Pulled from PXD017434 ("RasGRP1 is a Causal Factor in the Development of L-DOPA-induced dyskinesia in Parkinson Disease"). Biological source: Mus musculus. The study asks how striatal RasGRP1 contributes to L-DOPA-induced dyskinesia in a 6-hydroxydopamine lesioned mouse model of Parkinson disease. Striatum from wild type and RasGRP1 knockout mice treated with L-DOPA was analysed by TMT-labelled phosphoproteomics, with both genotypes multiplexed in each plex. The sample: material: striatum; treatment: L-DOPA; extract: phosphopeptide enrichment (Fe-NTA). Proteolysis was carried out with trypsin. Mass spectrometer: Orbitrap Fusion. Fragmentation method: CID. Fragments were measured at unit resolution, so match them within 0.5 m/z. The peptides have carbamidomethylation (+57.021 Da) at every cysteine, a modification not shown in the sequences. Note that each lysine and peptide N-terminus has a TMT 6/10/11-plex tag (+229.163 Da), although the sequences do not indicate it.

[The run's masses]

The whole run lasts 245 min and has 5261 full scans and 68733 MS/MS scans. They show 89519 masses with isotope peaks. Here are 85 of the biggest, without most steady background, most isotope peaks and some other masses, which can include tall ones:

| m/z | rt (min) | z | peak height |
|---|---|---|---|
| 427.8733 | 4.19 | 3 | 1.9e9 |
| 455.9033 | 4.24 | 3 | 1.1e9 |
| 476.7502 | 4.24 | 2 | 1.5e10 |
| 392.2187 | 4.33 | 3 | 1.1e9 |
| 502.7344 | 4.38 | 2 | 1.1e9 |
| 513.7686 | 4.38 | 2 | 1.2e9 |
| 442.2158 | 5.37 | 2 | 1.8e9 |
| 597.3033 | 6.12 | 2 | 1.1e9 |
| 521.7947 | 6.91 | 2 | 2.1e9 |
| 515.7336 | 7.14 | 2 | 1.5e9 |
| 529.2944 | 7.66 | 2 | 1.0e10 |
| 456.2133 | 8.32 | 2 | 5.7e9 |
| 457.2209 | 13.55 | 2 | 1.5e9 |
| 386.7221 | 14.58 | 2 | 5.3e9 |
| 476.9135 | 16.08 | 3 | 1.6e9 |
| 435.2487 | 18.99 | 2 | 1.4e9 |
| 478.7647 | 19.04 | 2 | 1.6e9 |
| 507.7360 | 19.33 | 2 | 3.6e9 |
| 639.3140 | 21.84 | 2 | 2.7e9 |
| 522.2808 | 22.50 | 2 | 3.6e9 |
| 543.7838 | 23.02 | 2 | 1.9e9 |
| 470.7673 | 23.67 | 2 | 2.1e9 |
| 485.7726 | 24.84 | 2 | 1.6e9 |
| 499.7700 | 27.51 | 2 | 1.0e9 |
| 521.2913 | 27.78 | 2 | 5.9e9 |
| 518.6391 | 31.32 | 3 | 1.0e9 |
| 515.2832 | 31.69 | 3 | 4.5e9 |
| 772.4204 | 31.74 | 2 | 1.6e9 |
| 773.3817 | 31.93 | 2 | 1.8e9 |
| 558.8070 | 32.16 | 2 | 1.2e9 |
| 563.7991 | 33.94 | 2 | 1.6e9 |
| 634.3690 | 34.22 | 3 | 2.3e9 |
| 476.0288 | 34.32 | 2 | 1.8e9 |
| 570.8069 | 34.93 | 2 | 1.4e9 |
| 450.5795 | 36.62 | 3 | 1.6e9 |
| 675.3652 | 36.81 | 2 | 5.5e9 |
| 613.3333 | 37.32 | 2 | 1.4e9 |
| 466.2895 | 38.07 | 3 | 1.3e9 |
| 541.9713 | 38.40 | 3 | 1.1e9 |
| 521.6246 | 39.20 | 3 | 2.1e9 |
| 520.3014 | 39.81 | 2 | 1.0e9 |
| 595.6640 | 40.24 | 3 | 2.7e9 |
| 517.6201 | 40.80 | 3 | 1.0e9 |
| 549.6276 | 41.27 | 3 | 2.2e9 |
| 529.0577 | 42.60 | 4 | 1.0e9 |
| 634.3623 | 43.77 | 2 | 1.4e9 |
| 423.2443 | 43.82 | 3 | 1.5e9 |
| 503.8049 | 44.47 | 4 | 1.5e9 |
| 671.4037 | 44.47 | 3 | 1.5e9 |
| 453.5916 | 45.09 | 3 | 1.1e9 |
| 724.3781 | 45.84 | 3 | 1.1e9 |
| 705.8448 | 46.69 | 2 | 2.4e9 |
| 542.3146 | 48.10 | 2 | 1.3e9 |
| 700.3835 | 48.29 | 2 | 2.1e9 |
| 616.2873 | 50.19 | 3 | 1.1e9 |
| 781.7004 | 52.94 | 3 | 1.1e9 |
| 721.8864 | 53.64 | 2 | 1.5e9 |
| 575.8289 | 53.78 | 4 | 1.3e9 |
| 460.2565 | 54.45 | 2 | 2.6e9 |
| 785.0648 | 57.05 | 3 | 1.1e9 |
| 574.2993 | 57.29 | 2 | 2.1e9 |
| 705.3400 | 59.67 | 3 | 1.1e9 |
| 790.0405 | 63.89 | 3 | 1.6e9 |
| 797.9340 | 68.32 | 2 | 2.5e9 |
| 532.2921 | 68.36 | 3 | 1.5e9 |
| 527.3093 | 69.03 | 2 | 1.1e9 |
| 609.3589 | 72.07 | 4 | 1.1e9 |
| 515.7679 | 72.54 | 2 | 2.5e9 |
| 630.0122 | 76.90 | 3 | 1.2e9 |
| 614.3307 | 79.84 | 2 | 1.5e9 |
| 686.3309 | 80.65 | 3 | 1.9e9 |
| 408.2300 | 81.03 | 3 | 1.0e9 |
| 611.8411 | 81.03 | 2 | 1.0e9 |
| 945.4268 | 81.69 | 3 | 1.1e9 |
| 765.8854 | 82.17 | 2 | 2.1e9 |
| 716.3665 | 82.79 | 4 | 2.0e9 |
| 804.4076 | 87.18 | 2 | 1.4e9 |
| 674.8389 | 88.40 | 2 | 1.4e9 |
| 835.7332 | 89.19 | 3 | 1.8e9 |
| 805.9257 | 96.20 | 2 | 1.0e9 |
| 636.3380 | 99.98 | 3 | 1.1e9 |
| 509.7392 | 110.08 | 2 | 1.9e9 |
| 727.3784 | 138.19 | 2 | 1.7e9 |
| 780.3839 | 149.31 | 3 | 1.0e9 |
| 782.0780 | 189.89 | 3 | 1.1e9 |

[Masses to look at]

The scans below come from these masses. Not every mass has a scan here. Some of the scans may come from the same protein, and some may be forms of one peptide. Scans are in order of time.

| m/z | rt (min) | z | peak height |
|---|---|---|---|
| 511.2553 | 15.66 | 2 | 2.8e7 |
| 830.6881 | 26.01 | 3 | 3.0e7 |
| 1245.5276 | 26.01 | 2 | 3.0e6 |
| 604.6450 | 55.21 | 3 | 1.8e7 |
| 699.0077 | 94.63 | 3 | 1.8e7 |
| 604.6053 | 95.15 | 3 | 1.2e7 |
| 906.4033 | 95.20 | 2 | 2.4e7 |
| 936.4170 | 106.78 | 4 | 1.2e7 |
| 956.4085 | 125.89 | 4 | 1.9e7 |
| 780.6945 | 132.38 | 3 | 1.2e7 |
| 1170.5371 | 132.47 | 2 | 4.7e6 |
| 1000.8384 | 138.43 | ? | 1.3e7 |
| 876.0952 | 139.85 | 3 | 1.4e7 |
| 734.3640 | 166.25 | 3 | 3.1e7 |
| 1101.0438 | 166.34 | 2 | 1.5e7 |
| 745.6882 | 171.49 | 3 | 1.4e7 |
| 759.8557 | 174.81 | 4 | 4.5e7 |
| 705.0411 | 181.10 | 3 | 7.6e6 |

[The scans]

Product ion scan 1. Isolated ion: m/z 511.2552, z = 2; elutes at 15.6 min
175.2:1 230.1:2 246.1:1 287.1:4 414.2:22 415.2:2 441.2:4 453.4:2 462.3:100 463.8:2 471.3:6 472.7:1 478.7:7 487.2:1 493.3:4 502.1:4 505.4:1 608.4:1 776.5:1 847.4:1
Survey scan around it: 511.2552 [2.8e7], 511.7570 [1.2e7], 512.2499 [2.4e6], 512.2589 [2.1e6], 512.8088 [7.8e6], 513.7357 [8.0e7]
Labelled peaks: 414.2: y4, 287.1: b1, 441.2: b3, 847.4: b7, 462.3: p-H3PO4²⁺, 502.1: p-H2O²⁺, 415.2: y4 M+1
Peptide: GPGS[Phospho]PAAR
Chance of being right: 99%
Close rivals: none in contention
Protein: Junction-mediating and -regulatory protein (Jmy, Q9QXM1)

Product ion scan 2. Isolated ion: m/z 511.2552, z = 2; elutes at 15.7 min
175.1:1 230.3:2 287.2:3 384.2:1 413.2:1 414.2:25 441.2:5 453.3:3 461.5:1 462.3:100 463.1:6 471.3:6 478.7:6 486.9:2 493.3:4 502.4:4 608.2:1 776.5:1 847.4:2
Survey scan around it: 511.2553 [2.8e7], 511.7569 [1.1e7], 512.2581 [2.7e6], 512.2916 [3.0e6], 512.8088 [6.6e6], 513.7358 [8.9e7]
The same precursor as scan 1 and at about the same time. Recurring here: that scan's b1, b3, b7 and y4.
Labelled peaks: 175.1: y1, 414.2: y4, 287.2: b1, 384.2: b2, 441.2: b3, 608.2: b4, 847.4: b7, 413.2: a3, 462.3: p-H3PO4²⁺, 502.4: p-H2O²⁺
Peptide: GPGS[Phospho]PAAR
Chance of being right: 99%
Close rivals: none in contention
Protein: Junction-mediating and -regulatory protein (Jmy, Q9QXM1)

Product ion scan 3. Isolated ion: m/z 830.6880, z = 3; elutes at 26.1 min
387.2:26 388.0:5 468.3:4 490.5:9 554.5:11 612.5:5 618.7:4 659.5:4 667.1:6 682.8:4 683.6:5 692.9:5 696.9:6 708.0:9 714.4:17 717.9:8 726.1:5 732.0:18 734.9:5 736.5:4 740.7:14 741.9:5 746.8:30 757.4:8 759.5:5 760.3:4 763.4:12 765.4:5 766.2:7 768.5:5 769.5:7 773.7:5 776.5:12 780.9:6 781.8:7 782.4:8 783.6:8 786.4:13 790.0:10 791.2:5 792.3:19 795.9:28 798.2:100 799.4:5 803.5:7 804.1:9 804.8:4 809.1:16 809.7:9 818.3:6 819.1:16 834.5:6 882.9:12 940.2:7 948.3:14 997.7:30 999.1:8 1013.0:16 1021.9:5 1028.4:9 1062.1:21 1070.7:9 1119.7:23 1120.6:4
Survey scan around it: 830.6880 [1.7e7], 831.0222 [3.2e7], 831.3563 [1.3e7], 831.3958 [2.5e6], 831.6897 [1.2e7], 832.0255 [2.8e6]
Labelled peaks: 726.1: y6, 1028.4: y9, 387.2: b3²⁺, 732.0: b8²⁺, 882.9: b11²⁺, 940.2: b12²⁺, 997.7: b13²⁺, 1062.1: b14²⁺, 1119.7: b15²⁺, 746.8: b15³⁺, 795.9: b16³⁺, 490.5: b5-H3PO4²⁺, 554.5: b6-H3PO4²⁺, 682.8: b8-H3PO4²⁺, 1013.0: b14-H3PO4²⁺, 1070.7: b15-H3PO4²⁺, 798.2: p-H3PO4³⁺
Peptide: AKDS[Phospho]HQQESTNNDEDM[Oxidation]S
Chance of being right: 95%
Close rivals: none in contention
Protein: Proenkephalin-A (Penk, P22005)

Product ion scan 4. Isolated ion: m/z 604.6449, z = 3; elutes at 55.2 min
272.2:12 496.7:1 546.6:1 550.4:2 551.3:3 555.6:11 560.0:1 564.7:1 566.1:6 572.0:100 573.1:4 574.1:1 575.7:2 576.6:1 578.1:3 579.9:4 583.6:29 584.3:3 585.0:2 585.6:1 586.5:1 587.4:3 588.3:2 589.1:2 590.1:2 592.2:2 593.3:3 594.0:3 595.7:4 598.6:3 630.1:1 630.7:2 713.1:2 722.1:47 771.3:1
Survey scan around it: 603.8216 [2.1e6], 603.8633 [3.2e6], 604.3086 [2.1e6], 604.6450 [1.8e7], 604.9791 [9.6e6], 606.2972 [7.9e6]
Labelled peaks: 272.2: y2, 587.4: b1, 566.1: b6²⁺, 630.7: b7²⁺, 584.3: y6-H3PO4, 722.1: b10-H3PO4²⁺, 572.0: p-H3PO4³⁺
Peptide: KSQAWAEGGS[Phospho]PR
Chance of being right: 90%
Close rivals: none in contention
Protein: Junction-mediating and -regulatory protein (Jmy, Q9QXM1)

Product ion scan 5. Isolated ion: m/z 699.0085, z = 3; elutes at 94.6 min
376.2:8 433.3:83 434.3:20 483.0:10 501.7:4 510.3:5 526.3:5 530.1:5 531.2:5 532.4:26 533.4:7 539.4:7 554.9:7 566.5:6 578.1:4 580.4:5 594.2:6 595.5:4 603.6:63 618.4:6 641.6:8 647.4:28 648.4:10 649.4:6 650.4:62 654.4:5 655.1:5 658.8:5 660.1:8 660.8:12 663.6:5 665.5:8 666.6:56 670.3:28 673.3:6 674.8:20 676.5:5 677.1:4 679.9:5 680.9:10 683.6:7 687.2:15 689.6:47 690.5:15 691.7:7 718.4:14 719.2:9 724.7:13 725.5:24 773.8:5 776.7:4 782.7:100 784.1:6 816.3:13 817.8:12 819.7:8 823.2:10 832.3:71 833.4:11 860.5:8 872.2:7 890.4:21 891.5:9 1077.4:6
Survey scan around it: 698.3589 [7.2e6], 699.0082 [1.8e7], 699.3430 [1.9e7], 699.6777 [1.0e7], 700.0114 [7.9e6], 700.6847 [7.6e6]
Labelled peaks: 433.3: y2, 532.4: y3, 647.4: y4, 718.4: y5, 833.4: y6, 890.4: y7, 483.0: b6²⁺, 1077.4: b7, 539.4: b7²⁺, 603.6: b8²⁺, 689.6: b10²⁺, 724.7: b11²⁺, 832.3: b13²⁺, 860.5: b14²⁺, 376.2: y1 or b5-H3PO4²⁺, 782.7: b12²⁺ or b13-H3PO4²⁺, 666.6: p-H3PO4³⁺, 434.3: y2 M+1, 533.4: y3 M+1, 648.4: y4 M+1, 891.5: y7 M+1
Peptide: SHS[Phospho]LDDLQGDADVGK
Chance of being right: 80%
Close rivals: S[Phospho]HSLDDLQGDADVGK (prob. 15%)
Protein: SAM and SH3 domain-containing protein 1 (Sash1, P59808)

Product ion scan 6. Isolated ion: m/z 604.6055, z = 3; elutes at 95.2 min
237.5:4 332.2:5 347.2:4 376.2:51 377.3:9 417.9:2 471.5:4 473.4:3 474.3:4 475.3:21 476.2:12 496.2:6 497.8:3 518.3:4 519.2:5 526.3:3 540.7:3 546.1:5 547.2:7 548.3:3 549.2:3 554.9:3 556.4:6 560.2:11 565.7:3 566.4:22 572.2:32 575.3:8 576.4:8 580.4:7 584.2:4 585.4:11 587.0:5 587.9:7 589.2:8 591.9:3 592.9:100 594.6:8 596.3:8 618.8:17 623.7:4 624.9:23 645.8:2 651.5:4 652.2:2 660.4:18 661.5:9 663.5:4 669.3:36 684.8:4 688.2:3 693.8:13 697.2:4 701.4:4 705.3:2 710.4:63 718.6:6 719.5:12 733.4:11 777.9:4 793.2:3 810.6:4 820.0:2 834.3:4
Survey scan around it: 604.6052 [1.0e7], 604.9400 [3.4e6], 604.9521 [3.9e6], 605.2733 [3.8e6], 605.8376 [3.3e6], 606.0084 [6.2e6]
Labelled peaks: 376.2: y1, 475.3: y2, 474.3: b2, 669.3: b9²⁺, 585.4: b3-H2O, 575.3: a3, 660.4: b4 or b9-H2O²⁺, 572.2: p-H3PO4³⁺
Peptide: FPEGS[Phospho]DNS[Phospho]NVK
Chance of being right: 99%
Close rivals: none in contention
Protein: Uncharacterized protein (Zfp85os, Q9CR93)

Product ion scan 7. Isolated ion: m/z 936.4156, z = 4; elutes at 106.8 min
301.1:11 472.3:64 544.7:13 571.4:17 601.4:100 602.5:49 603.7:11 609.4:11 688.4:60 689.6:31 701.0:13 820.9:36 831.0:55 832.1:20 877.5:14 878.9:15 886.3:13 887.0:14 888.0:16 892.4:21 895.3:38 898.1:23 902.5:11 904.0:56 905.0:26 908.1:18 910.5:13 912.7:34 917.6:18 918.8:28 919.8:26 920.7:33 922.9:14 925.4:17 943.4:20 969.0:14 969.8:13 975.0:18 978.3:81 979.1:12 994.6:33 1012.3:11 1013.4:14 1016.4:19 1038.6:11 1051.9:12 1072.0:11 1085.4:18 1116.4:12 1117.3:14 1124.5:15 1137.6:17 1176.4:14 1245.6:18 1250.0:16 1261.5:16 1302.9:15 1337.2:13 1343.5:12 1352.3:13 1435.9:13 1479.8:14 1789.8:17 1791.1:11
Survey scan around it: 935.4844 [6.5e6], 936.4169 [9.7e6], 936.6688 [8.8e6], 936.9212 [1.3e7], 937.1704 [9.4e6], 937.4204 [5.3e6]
Labelled peaks: 601.4: y3, 688.4: y4, 1250.0: y21²⁺, 472.3: b2, 571.4: b3, 1245.6: b10, 831.0: b14²⁺, 895.3: b15²⁺, 943.4: b16²⁺, 925.4: y7-H3PO4, 969.0: y16-H2O²⁺, 978.3: y16²⁺ or b17-H2O²⁺, 1302.9: b23²⁺ or b11, 602.5: y3 M+1, 689.6: y4 M+1
Peptide: ELVGDTGSQEGDNEQPSGSETEEDPS[Phospho]ASPQK
Chance of being right: 40%
Close rivals: ELVGDTGSQEGDNEQPSGS[Phospho]ETEEDPSASPQK (prob. 20%); ELVGDTGSQEGDNEQPS[Phospho]GSETEEDPSASPQK (prob. 10%); ELVGDTGSQEGDNEQPSGSET[Phospho]EEDPSASPQK (prob. 10%); something unlisted (prob. 20%)
Protein: Small integral membrane protein 13 (Smim13, E9Q942)

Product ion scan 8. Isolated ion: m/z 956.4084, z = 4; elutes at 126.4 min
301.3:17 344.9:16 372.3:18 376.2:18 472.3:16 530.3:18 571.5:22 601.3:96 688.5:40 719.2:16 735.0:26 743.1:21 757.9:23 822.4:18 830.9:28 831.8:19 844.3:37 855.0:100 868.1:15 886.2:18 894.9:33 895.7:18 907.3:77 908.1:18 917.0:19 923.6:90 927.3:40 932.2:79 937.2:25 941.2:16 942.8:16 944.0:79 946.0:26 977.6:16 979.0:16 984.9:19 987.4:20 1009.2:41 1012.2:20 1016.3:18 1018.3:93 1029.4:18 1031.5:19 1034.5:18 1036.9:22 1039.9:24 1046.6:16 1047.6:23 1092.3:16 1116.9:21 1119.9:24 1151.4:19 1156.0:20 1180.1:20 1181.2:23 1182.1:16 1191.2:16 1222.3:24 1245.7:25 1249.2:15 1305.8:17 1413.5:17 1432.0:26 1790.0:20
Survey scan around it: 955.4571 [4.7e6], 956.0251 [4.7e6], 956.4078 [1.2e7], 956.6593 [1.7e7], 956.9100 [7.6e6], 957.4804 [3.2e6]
Labelled peaks: 376.2: y1, 601.3: y3, 301.3: y3²⁺, 688.5: y4, 344.9: y4²⁺, 472.3: b2, 571.5: b3, 844.3: b6, 1245.7: b10, 894.9: b15²⁺, 1009.2: y16-H2O²⁺, 1046.6: b18-H2O²⁺, 886.2: y14²⁺ or b15-H2O²⁺, 1018.3: y16²⁺ or b17-H2O²⁺, 932.2: p-H3PO4⁴⁺
Peptide: ELVGDTGSQEGDNEQPS[Phospho]GS[Phospho]ETEEDPSASPQK
Chance of being right: 20%
Close rivals: ELVGDTGSQEGDNEQPSGS[Phospho]ET[Phospho]EEDPSASPQK (prob. 20%); ELVGDTGSQEGDNEQPSGS[Phospho]ETEEDPS[Phospho]ASPQK (prob. 15%); ELVGDTGSQEGDNEQPS[Phospho]GSET[Phospho]EEDPSASPQK (prob. 10%); something unlisted (prob. 35%)
Protein: Small integral membrane protein 13 (Smim13, E9Q942), if the peptide is right

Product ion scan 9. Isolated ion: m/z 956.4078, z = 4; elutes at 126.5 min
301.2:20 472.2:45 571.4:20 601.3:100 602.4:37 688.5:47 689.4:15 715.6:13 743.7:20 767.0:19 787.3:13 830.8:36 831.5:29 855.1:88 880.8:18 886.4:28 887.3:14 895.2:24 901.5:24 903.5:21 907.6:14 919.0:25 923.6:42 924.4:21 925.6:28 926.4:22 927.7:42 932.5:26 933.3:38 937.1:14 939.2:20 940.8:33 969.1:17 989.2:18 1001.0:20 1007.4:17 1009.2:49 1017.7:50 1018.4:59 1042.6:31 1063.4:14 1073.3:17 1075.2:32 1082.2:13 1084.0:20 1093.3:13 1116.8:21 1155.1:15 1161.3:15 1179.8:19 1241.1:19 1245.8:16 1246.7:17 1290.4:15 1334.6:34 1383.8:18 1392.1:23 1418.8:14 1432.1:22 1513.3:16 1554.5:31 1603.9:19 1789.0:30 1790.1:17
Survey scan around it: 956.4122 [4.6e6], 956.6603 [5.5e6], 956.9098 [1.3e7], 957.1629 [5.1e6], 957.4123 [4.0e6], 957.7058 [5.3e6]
Labelled peaks: 601.3: y3, 301.2: y3²⁺, 688.5: y4, 1018.4: y16²⁺, 1082.2: y17²⁺, 472.2: b2, 571.4: b3, 901.5: b7, 1116.8: b9, 1245.8: b10, 1789.0: b15, 895.2: b15²⁺, 925.6: y7-H3PO4, 969.1: y16-H3PO4²⁺ or y15²⁺, 602.4: y3 M+1, 689.4: y4 M+1, 1790.1: b15 M+1
Peptide: ELVGDTGSQEGDNEQPS[Phospho]GSETEEDPS[Phospho]ASPQK
Chance of being right: 40%
Close rivals: ELVGDTGSQEGDNEQPSGS[Phospho]ETEEDPS[Phospho]ASPQK (prob. 20%); ELVGDTGSQEGDNEQPSGSET[Phospho]EEDPS[Phospho]ASPQK (prob. 10%); something unlisted (prob. 30%)
Protein: Small integral membrane protein 13 (Smim13, E9Q942), if the peptide is right

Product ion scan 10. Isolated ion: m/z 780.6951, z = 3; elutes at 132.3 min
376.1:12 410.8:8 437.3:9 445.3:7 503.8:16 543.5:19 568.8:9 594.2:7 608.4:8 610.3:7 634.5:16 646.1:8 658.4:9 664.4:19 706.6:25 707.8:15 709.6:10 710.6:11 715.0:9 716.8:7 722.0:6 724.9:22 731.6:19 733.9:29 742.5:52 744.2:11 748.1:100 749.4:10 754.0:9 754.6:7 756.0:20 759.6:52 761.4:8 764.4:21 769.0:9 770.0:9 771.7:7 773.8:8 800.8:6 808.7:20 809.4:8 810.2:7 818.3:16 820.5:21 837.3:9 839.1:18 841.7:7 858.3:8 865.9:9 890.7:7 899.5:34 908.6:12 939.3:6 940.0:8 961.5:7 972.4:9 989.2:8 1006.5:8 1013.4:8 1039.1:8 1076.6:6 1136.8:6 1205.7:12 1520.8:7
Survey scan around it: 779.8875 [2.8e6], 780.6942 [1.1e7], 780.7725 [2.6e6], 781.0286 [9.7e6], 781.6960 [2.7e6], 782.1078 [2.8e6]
Labelled peaks: 543.5: y2, 706.6: y3, 820.5: y4, 410.8: y4²⁺, 1006.5: y6, 503.8: y6²⁺, 733.9: y10²⁺, 839.1: y12²⁺, 664.4: b4, 961.5: b7, 1076.6: b8, 1205.7: b9, 1520.8: b12, 818.3: b13²⁺, 899.5: b14²⁺, 445.3: y2-H3PO4, 608.4: y3-H3PO4, 908.6: y6-H3PO4, 724.9: y10-H2O²⁺, 759.6: b5-H2O, 890.7: b14-H2O²⁺, 748.1: p-H3PO4³⁺
Peptide: FAESLPSDEEGENYS[Phospho]K
Chance of being right: 98%
Close rivals: none in contention
Protein: Proenkephalin-A (Penk, P22005)

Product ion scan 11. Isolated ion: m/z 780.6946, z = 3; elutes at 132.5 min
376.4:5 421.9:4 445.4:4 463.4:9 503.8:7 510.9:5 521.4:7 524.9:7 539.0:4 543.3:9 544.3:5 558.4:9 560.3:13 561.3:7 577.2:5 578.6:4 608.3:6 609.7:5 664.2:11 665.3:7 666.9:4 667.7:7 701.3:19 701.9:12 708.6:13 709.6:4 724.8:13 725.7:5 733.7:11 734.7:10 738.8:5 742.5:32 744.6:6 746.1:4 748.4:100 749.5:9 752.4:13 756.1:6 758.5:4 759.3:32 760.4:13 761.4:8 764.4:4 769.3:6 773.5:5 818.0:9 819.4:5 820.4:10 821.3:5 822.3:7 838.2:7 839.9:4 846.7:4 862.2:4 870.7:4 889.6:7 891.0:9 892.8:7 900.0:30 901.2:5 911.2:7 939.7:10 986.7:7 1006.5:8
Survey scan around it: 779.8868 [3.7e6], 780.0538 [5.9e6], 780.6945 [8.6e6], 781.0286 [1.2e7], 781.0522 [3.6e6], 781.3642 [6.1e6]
Same precursor as scan 10 and at about the same time. Recurring here: scan 10's b4, b13²⁺, y2, y4 and y6.
Labelled peaks: 376.4: y1, 543.3: y2, 820.4: y4, 1006.5: y6, 664.2: b4, 818.0: b13²⁺, 445.4: y2-H3PO4, 608.3: y3-H3PO4, 724.8: y10-H2O²⁺, 759.3: b5-H2O, 733.7: y10²⁺ or y11-H3PO4²⁺, 748.4: p-H3PO4³⁺, 760.4: b5-H2O M+1, 821.3: y4 M+1
Peptide: FAESLPSDEEGENYS[Phospho]K
Chance of being right: 90%
Close rivals: FAESLPSDEEGENY[Phospho]SK (prob. 10%)
Protein: Proenkephalin-A (Penk, P22005)

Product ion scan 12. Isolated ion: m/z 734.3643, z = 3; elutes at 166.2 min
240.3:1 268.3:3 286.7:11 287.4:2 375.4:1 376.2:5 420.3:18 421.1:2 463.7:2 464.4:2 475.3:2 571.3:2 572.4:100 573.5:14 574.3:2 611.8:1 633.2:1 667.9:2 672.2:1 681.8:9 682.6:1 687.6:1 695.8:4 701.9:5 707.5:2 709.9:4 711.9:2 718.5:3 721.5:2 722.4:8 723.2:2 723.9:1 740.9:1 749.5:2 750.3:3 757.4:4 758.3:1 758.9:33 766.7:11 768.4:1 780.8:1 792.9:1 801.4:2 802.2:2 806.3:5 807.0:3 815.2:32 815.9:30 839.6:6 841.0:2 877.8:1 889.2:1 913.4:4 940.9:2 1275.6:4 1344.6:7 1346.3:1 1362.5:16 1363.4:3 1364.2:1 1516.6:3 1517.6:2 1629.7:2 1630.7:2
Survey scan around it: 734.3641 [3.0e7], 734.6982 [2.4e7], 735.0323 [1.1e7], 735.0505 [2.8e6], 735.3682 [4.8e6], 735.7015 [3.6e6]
Labelled peaks: 376.2: y1, 475.3: y2, 572.4: y3, 286.7: y3²⁺, 839.6: y6, 420.3: y6²⁺, 464.4: b2, 801.4: b5, 1275.6: b9, 1362.5: b10, 1516.6: b12, 758.9: b12²⁺, 1629.7: b13, 1344.6: b10-H2O, 721.5: b11-H2O²⁺, 709.9: b12-H3PO4²⁺, 766.7: b13-H3PO4²⁺, 806.3: b13-H2O²⁺, 815.2: b13²⁺ or b14-H3PO4²⁺, 573.5: y3 M+1, 802.2: b5 M+1, 1363.4: b10 M+1, 1517.6: b12 M+1, 1630.7: b13 M+1
Peptide: FSIGS[Phospho]DEDDSPGLPVK
Chance of being right: 80%
Close rivals: FS[Phospho]IGSDEDDSPGLPVK (prob. 10%); FSIGSDEDDS[Phospho]PGLPVK (prob. 5%)
Protein: Anion exchange protein 3 (Slc4a3, P16283)

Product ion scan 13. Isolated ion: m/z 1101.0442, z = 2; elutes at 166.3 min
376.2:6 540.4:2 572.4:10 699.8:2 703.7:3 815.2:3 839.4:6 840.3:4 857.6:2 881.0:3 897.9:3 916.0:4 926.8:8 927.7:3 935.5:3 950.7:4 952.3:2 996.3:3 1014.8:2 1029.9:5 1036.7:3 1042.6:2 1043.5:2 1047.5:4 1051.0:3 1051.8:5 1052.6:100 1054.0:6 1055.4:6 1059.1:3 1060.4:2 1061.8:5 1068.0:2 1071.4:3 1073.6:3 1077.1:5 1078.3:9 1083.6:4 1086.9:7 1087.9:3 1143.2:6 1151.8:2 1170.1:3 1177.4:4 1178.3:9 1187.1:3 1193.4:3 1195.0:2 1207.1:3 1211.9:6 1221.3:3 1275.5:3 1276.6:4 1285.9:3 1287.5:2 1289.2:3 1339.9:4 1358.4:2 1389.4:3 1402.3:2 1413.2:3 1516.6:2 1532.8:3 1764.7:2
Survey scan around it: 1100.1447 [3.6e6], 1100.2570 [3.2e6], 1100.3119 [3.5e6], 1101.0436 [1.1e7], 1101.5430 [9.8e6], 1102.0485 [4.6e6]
Labelled peaks: 376.2: y1, 572.4: y3, 839.4: y6, 926.8: y7, 1275.5: b9, 1516.6: b12, 1177.4: b9-H3PO4, 840.3: y6 M+1, 927.7: y7 M+1
Peptide: FSIGS[Phospho]DEDDSPGLPVK
Chance of being right: 55%
Close rivals: FS[Phospho]IGSDEDDSPGLPVK (prob. 35%)
Protein: Anion exchange protein 3 (Slc4a3, P16283)

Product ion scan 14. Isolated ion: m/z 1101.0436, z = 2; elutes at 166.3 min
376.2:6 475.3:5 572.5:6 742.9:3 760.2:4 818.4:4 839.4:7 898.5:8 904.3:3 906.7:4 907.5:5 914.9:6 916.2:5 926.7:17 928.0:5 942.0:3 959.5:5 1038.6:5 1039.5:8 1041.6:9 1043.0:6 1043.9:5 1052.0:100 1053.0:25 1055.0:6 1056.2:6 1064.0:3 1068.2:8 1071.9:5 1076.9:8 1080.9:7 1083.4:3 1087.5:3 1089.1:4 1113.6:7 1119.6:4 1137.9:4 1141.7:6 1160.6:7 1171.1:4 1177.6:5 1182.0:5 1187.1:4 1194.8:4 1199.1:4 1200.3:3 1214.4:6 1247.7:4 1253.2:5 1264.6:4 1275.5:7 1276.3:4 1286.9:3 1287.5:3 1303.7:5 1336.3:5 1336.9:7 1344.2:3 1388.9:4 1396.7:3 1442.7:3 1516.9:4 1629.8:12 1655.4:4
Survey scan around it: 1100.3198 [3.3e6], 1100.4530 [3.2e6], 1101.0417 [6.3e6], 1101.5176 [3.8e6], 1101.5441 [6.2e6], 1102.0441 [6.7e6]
Labelled peaks: 376.2: y1, 475.3: y2, 572.5: y3, 926.7: y7, 1041.6: y8, 1160.6: b8, 1275.5: b9, 1629.8: b13, 818.4: b6-H3PO4, 898.5: b6-H2O, 1177.6: b9-H3PO4, 1264.6: b10-H3PO4, 1052.0: p-H3PO4²⁺, 1276.3: b9 M+1
Peptide: FS[Phospho]IGSDEDDSPGLPVK
Chance of being right: 55%
Close rivals: FSIGS[Phospho]DEDDSPGLPVK (prob. 45%)
Protein: Anion exchange protein 3 (Slc4a3, P16283)

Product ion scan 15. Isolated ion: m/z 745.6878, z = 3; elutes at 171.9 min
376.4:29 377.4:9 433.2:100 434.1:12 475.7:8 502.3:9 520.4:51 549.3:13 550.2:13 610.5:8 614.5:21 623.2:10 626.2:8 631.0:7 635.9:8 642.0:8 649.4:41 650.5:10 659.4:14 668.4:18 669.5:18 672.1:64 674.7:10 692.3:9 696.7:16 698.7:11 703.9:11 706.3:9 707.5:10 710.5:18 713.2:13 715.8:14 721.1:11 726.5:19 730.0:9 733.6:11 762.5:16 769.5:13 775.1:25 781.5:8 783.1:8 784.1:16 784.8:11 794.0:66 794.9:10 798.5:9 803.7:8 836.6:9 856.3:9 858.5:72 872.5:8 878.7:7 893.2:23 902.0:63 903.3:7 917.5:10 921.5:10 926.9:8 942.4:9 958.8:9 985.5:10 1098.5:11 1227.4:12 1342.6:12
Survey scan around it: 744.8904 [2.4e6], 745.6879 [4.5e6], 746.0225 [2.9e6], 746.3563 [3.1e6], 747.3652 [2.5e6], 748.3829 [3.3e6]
Labelled peaks: 376.4: y1, 433.2: y2, 520.4: y3, 649.4: y4, 762.5: y5, 626.2: y9²⁺, 856.3: b5, 985.5: b6, 1098.5: b7, 550.2: b7²⁺, 1227.4: b8, 614.5: b8²⁺, 1342.6: b9, 672.1: b9²⁺, 794.0: b11²⁺, 858.5: b12²⁺, 902.0: b13²⁺, 502.3: y3-H2O, 623.2: b9-H3PO4²⁺, 921.5: b14-H2O²⁺, 713.2: p-H3PO4³⁺, 377.4: y1 M+1, 434.1: y2 M+1, 650.5: y4 M+1
Peptide: TT[Phospho]TNEELEDMLESGK
Chance of being right: 45%
Close rivals: T[Phospho]TTNEELEDMLESGK (prob. 40%); TTT[Phospho]NEELEDMLESGK (prob. 15%)
Protein: Syntaxin-1B (Stx1b, P61264)

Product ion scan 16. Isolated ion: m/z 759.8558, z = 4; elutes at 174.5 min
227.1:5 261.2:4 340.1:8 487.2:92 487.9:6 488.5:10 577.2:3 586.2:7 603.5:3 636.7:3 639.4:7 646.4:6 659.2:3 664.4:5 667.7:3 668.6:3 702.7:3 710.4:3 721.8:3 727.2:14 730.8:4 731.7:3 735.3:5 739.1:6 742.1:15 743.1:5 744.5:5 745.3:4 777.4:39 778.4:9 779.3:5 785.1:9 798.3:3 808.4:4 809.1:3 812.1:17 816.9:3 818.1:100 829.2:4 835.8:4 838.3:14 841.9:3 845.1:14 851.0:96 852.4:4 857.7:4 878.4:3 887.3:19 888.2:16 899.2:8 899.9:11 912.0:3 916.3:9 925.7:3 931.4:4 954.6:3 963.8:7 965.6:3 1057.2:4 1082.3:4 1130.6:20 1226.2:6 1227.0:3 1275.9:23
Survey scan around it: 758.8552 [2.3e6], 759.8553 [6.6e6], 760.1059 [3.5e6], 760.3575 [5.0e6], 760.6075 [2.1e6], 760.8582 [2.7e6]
Compared with scan 10, this peptide measures about 696.33 Da heavier. The peaks in common include that scan's b4, b13²⁺ and b14²⁺.
Labelled peaks: 261.2: y2, 487.2: y4, 586.2: y5, 916.3: y13²⁺, 1130.6: y17²⁺, 577.2: b3, 664.4: b4, 777.4: b5, 818.1: b13²⁺, 899.2: b14²⁺, 1226.2: b17²⁺, 1275.9: b18²⁺, 778.4: b5 M+1
Peptide: FAESLPSDEEGENYS[Phospho]KEVPEIE
Chance of being right: 55%
Close rivals: FAESLPSDEEGENY[Phospho]SKEVPEIE (prob. 30%); something unlisted (prob. 15%)
Protein: Proenkephalin-A (Penk, P22005)

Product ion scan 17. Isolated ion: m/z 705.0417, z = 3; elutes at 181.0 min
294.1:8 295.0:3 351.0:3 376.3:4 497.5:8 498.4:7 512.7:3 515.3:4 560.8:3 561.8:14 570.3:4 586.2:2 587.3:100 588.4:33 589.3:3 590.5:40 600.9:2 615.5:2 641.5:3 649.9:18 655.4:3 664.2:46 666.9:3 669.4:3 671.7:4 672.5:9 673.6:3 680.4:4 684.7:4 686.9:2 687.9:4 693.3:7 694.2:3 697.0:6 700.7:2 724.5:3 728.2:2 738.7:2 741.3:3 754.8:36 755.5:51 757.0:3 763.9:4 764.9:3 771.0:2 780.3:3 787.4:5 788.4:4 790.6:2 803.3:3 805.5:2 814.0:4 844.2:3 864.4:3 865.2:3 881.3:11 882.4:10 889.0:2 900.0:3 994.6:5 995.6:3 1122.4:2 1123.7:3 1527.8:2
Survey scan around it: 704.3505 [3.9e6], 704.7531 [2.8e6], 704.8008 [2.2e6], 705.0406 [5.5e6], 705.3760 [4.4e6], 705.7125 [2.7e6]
Labelled peaks: 376.3: y1, 587.3: y3, 294.1: y3²⁺, 787.4: y5, 881.3: b5, 994.6: b6, 1122.4: b7, 561.8: b7²⁺, 590.5: b8²⁺, 664.2: b9²⁺, 570.3: y3-NH3, 864.4: b5-NH3, 754.8: b11-H2O²⁺, 672.5: p-H3PO4³⁺, 588.4: y3 M+1, 995.6: b6 M+1
Peptide: S[Phospho]QENILQGFSLPNK
Chance of being right: 99%
Close rivals: none in contention
Protein: Leucine zipper protein 1 (Luzp1, Q8R4U7)

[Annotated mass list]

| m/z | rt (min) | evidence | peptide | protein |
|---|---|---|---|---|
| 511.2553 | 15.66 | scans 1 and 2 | GPGS[Phospho]PAAR | Jmy |
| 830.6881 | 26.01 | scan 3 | AKDS[Phospho]HQQESTNNDEDM[Oxidation]S | Penk |
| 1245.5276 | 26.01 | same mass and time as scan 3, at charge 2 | AKDS[Phospho]HQQESTNNDEDM[Oxidation]S | Penk |
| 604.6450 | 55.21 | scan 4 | KSQAWAEGGS[Phospho]PR | Jmy |
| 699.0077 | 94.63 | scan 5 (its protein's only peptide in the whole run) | SHS[Phospho]LDDLQGDADVGK (site uncertain) | Sash1 (rests on one peptide) |
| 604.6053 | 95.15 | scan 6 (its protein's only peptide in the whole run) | FPEGS[Phospho]DNS[Phospho]NVK | Zfp85os (rests on one peptide) |
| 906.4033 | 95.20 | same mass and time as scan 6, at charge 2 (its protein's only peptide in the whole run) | FPEGS[Phospho]DNS[Phospho]NVK | Zfp85os (rests on one peptide) |
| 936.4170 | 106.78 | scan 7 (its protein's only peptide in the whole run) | ELVGDTGSQEGDNEQPSGSETEEDPS[Phospho]ASPQK (site uncertain) | Smim13 (rests on one peptide) |
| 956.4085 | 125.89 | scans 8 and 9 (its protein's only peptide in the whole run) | ELVGDTGSQEGDNEQPS[Phospho]GSETEEDPS[Phospho]ASPQK (only a guess) | Smim13, if the peptide is right (rests on one peptide) |
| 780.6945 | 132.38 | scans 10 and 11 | FAESLPSDEEGENYS[Phospho]K | Penk |
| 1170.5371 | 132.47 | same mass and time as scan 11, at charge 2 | FAESLPSDEEGENYS[Phospho]K (site uncertain) | Penk |
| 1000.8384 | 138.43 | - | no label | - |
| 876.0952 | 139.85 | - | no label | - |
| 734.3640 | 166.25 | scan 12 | FSIGS[Phospho]DEDDSPGLPVK (site uncertain) | Slc4a3 |
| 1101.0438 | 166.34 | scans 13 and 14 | FSIGS[Phospho]DEDDSPGLPVK (site uncertain) | Slc4a3 |
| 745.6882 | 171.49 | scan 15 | TT[Phospho]TNEELEDMLESGK (site uncertain) | Stx1b |
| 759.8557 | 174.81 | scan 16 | FAESLPSDEEGENYS[Phospho]KEVPEIE (site uncertain) | Penk |
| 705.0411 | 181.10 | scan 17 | S[Phospho]QENILQGFSLPNK | Luzp1 |

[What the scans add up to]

- Scans 1, 2 and 4: 2 peptides of Junction-mediating and -regulatory protein (Jmy, Q9QXM1). These scans cover residues 72-79 and 99-110 of its 983 residues.
- Scans 3, 10, 11 and 16: 3 peptides of Proenkephalin-A (Penk, P22005). These scans cover residues 168-184 and 238-259 of its 268 residues.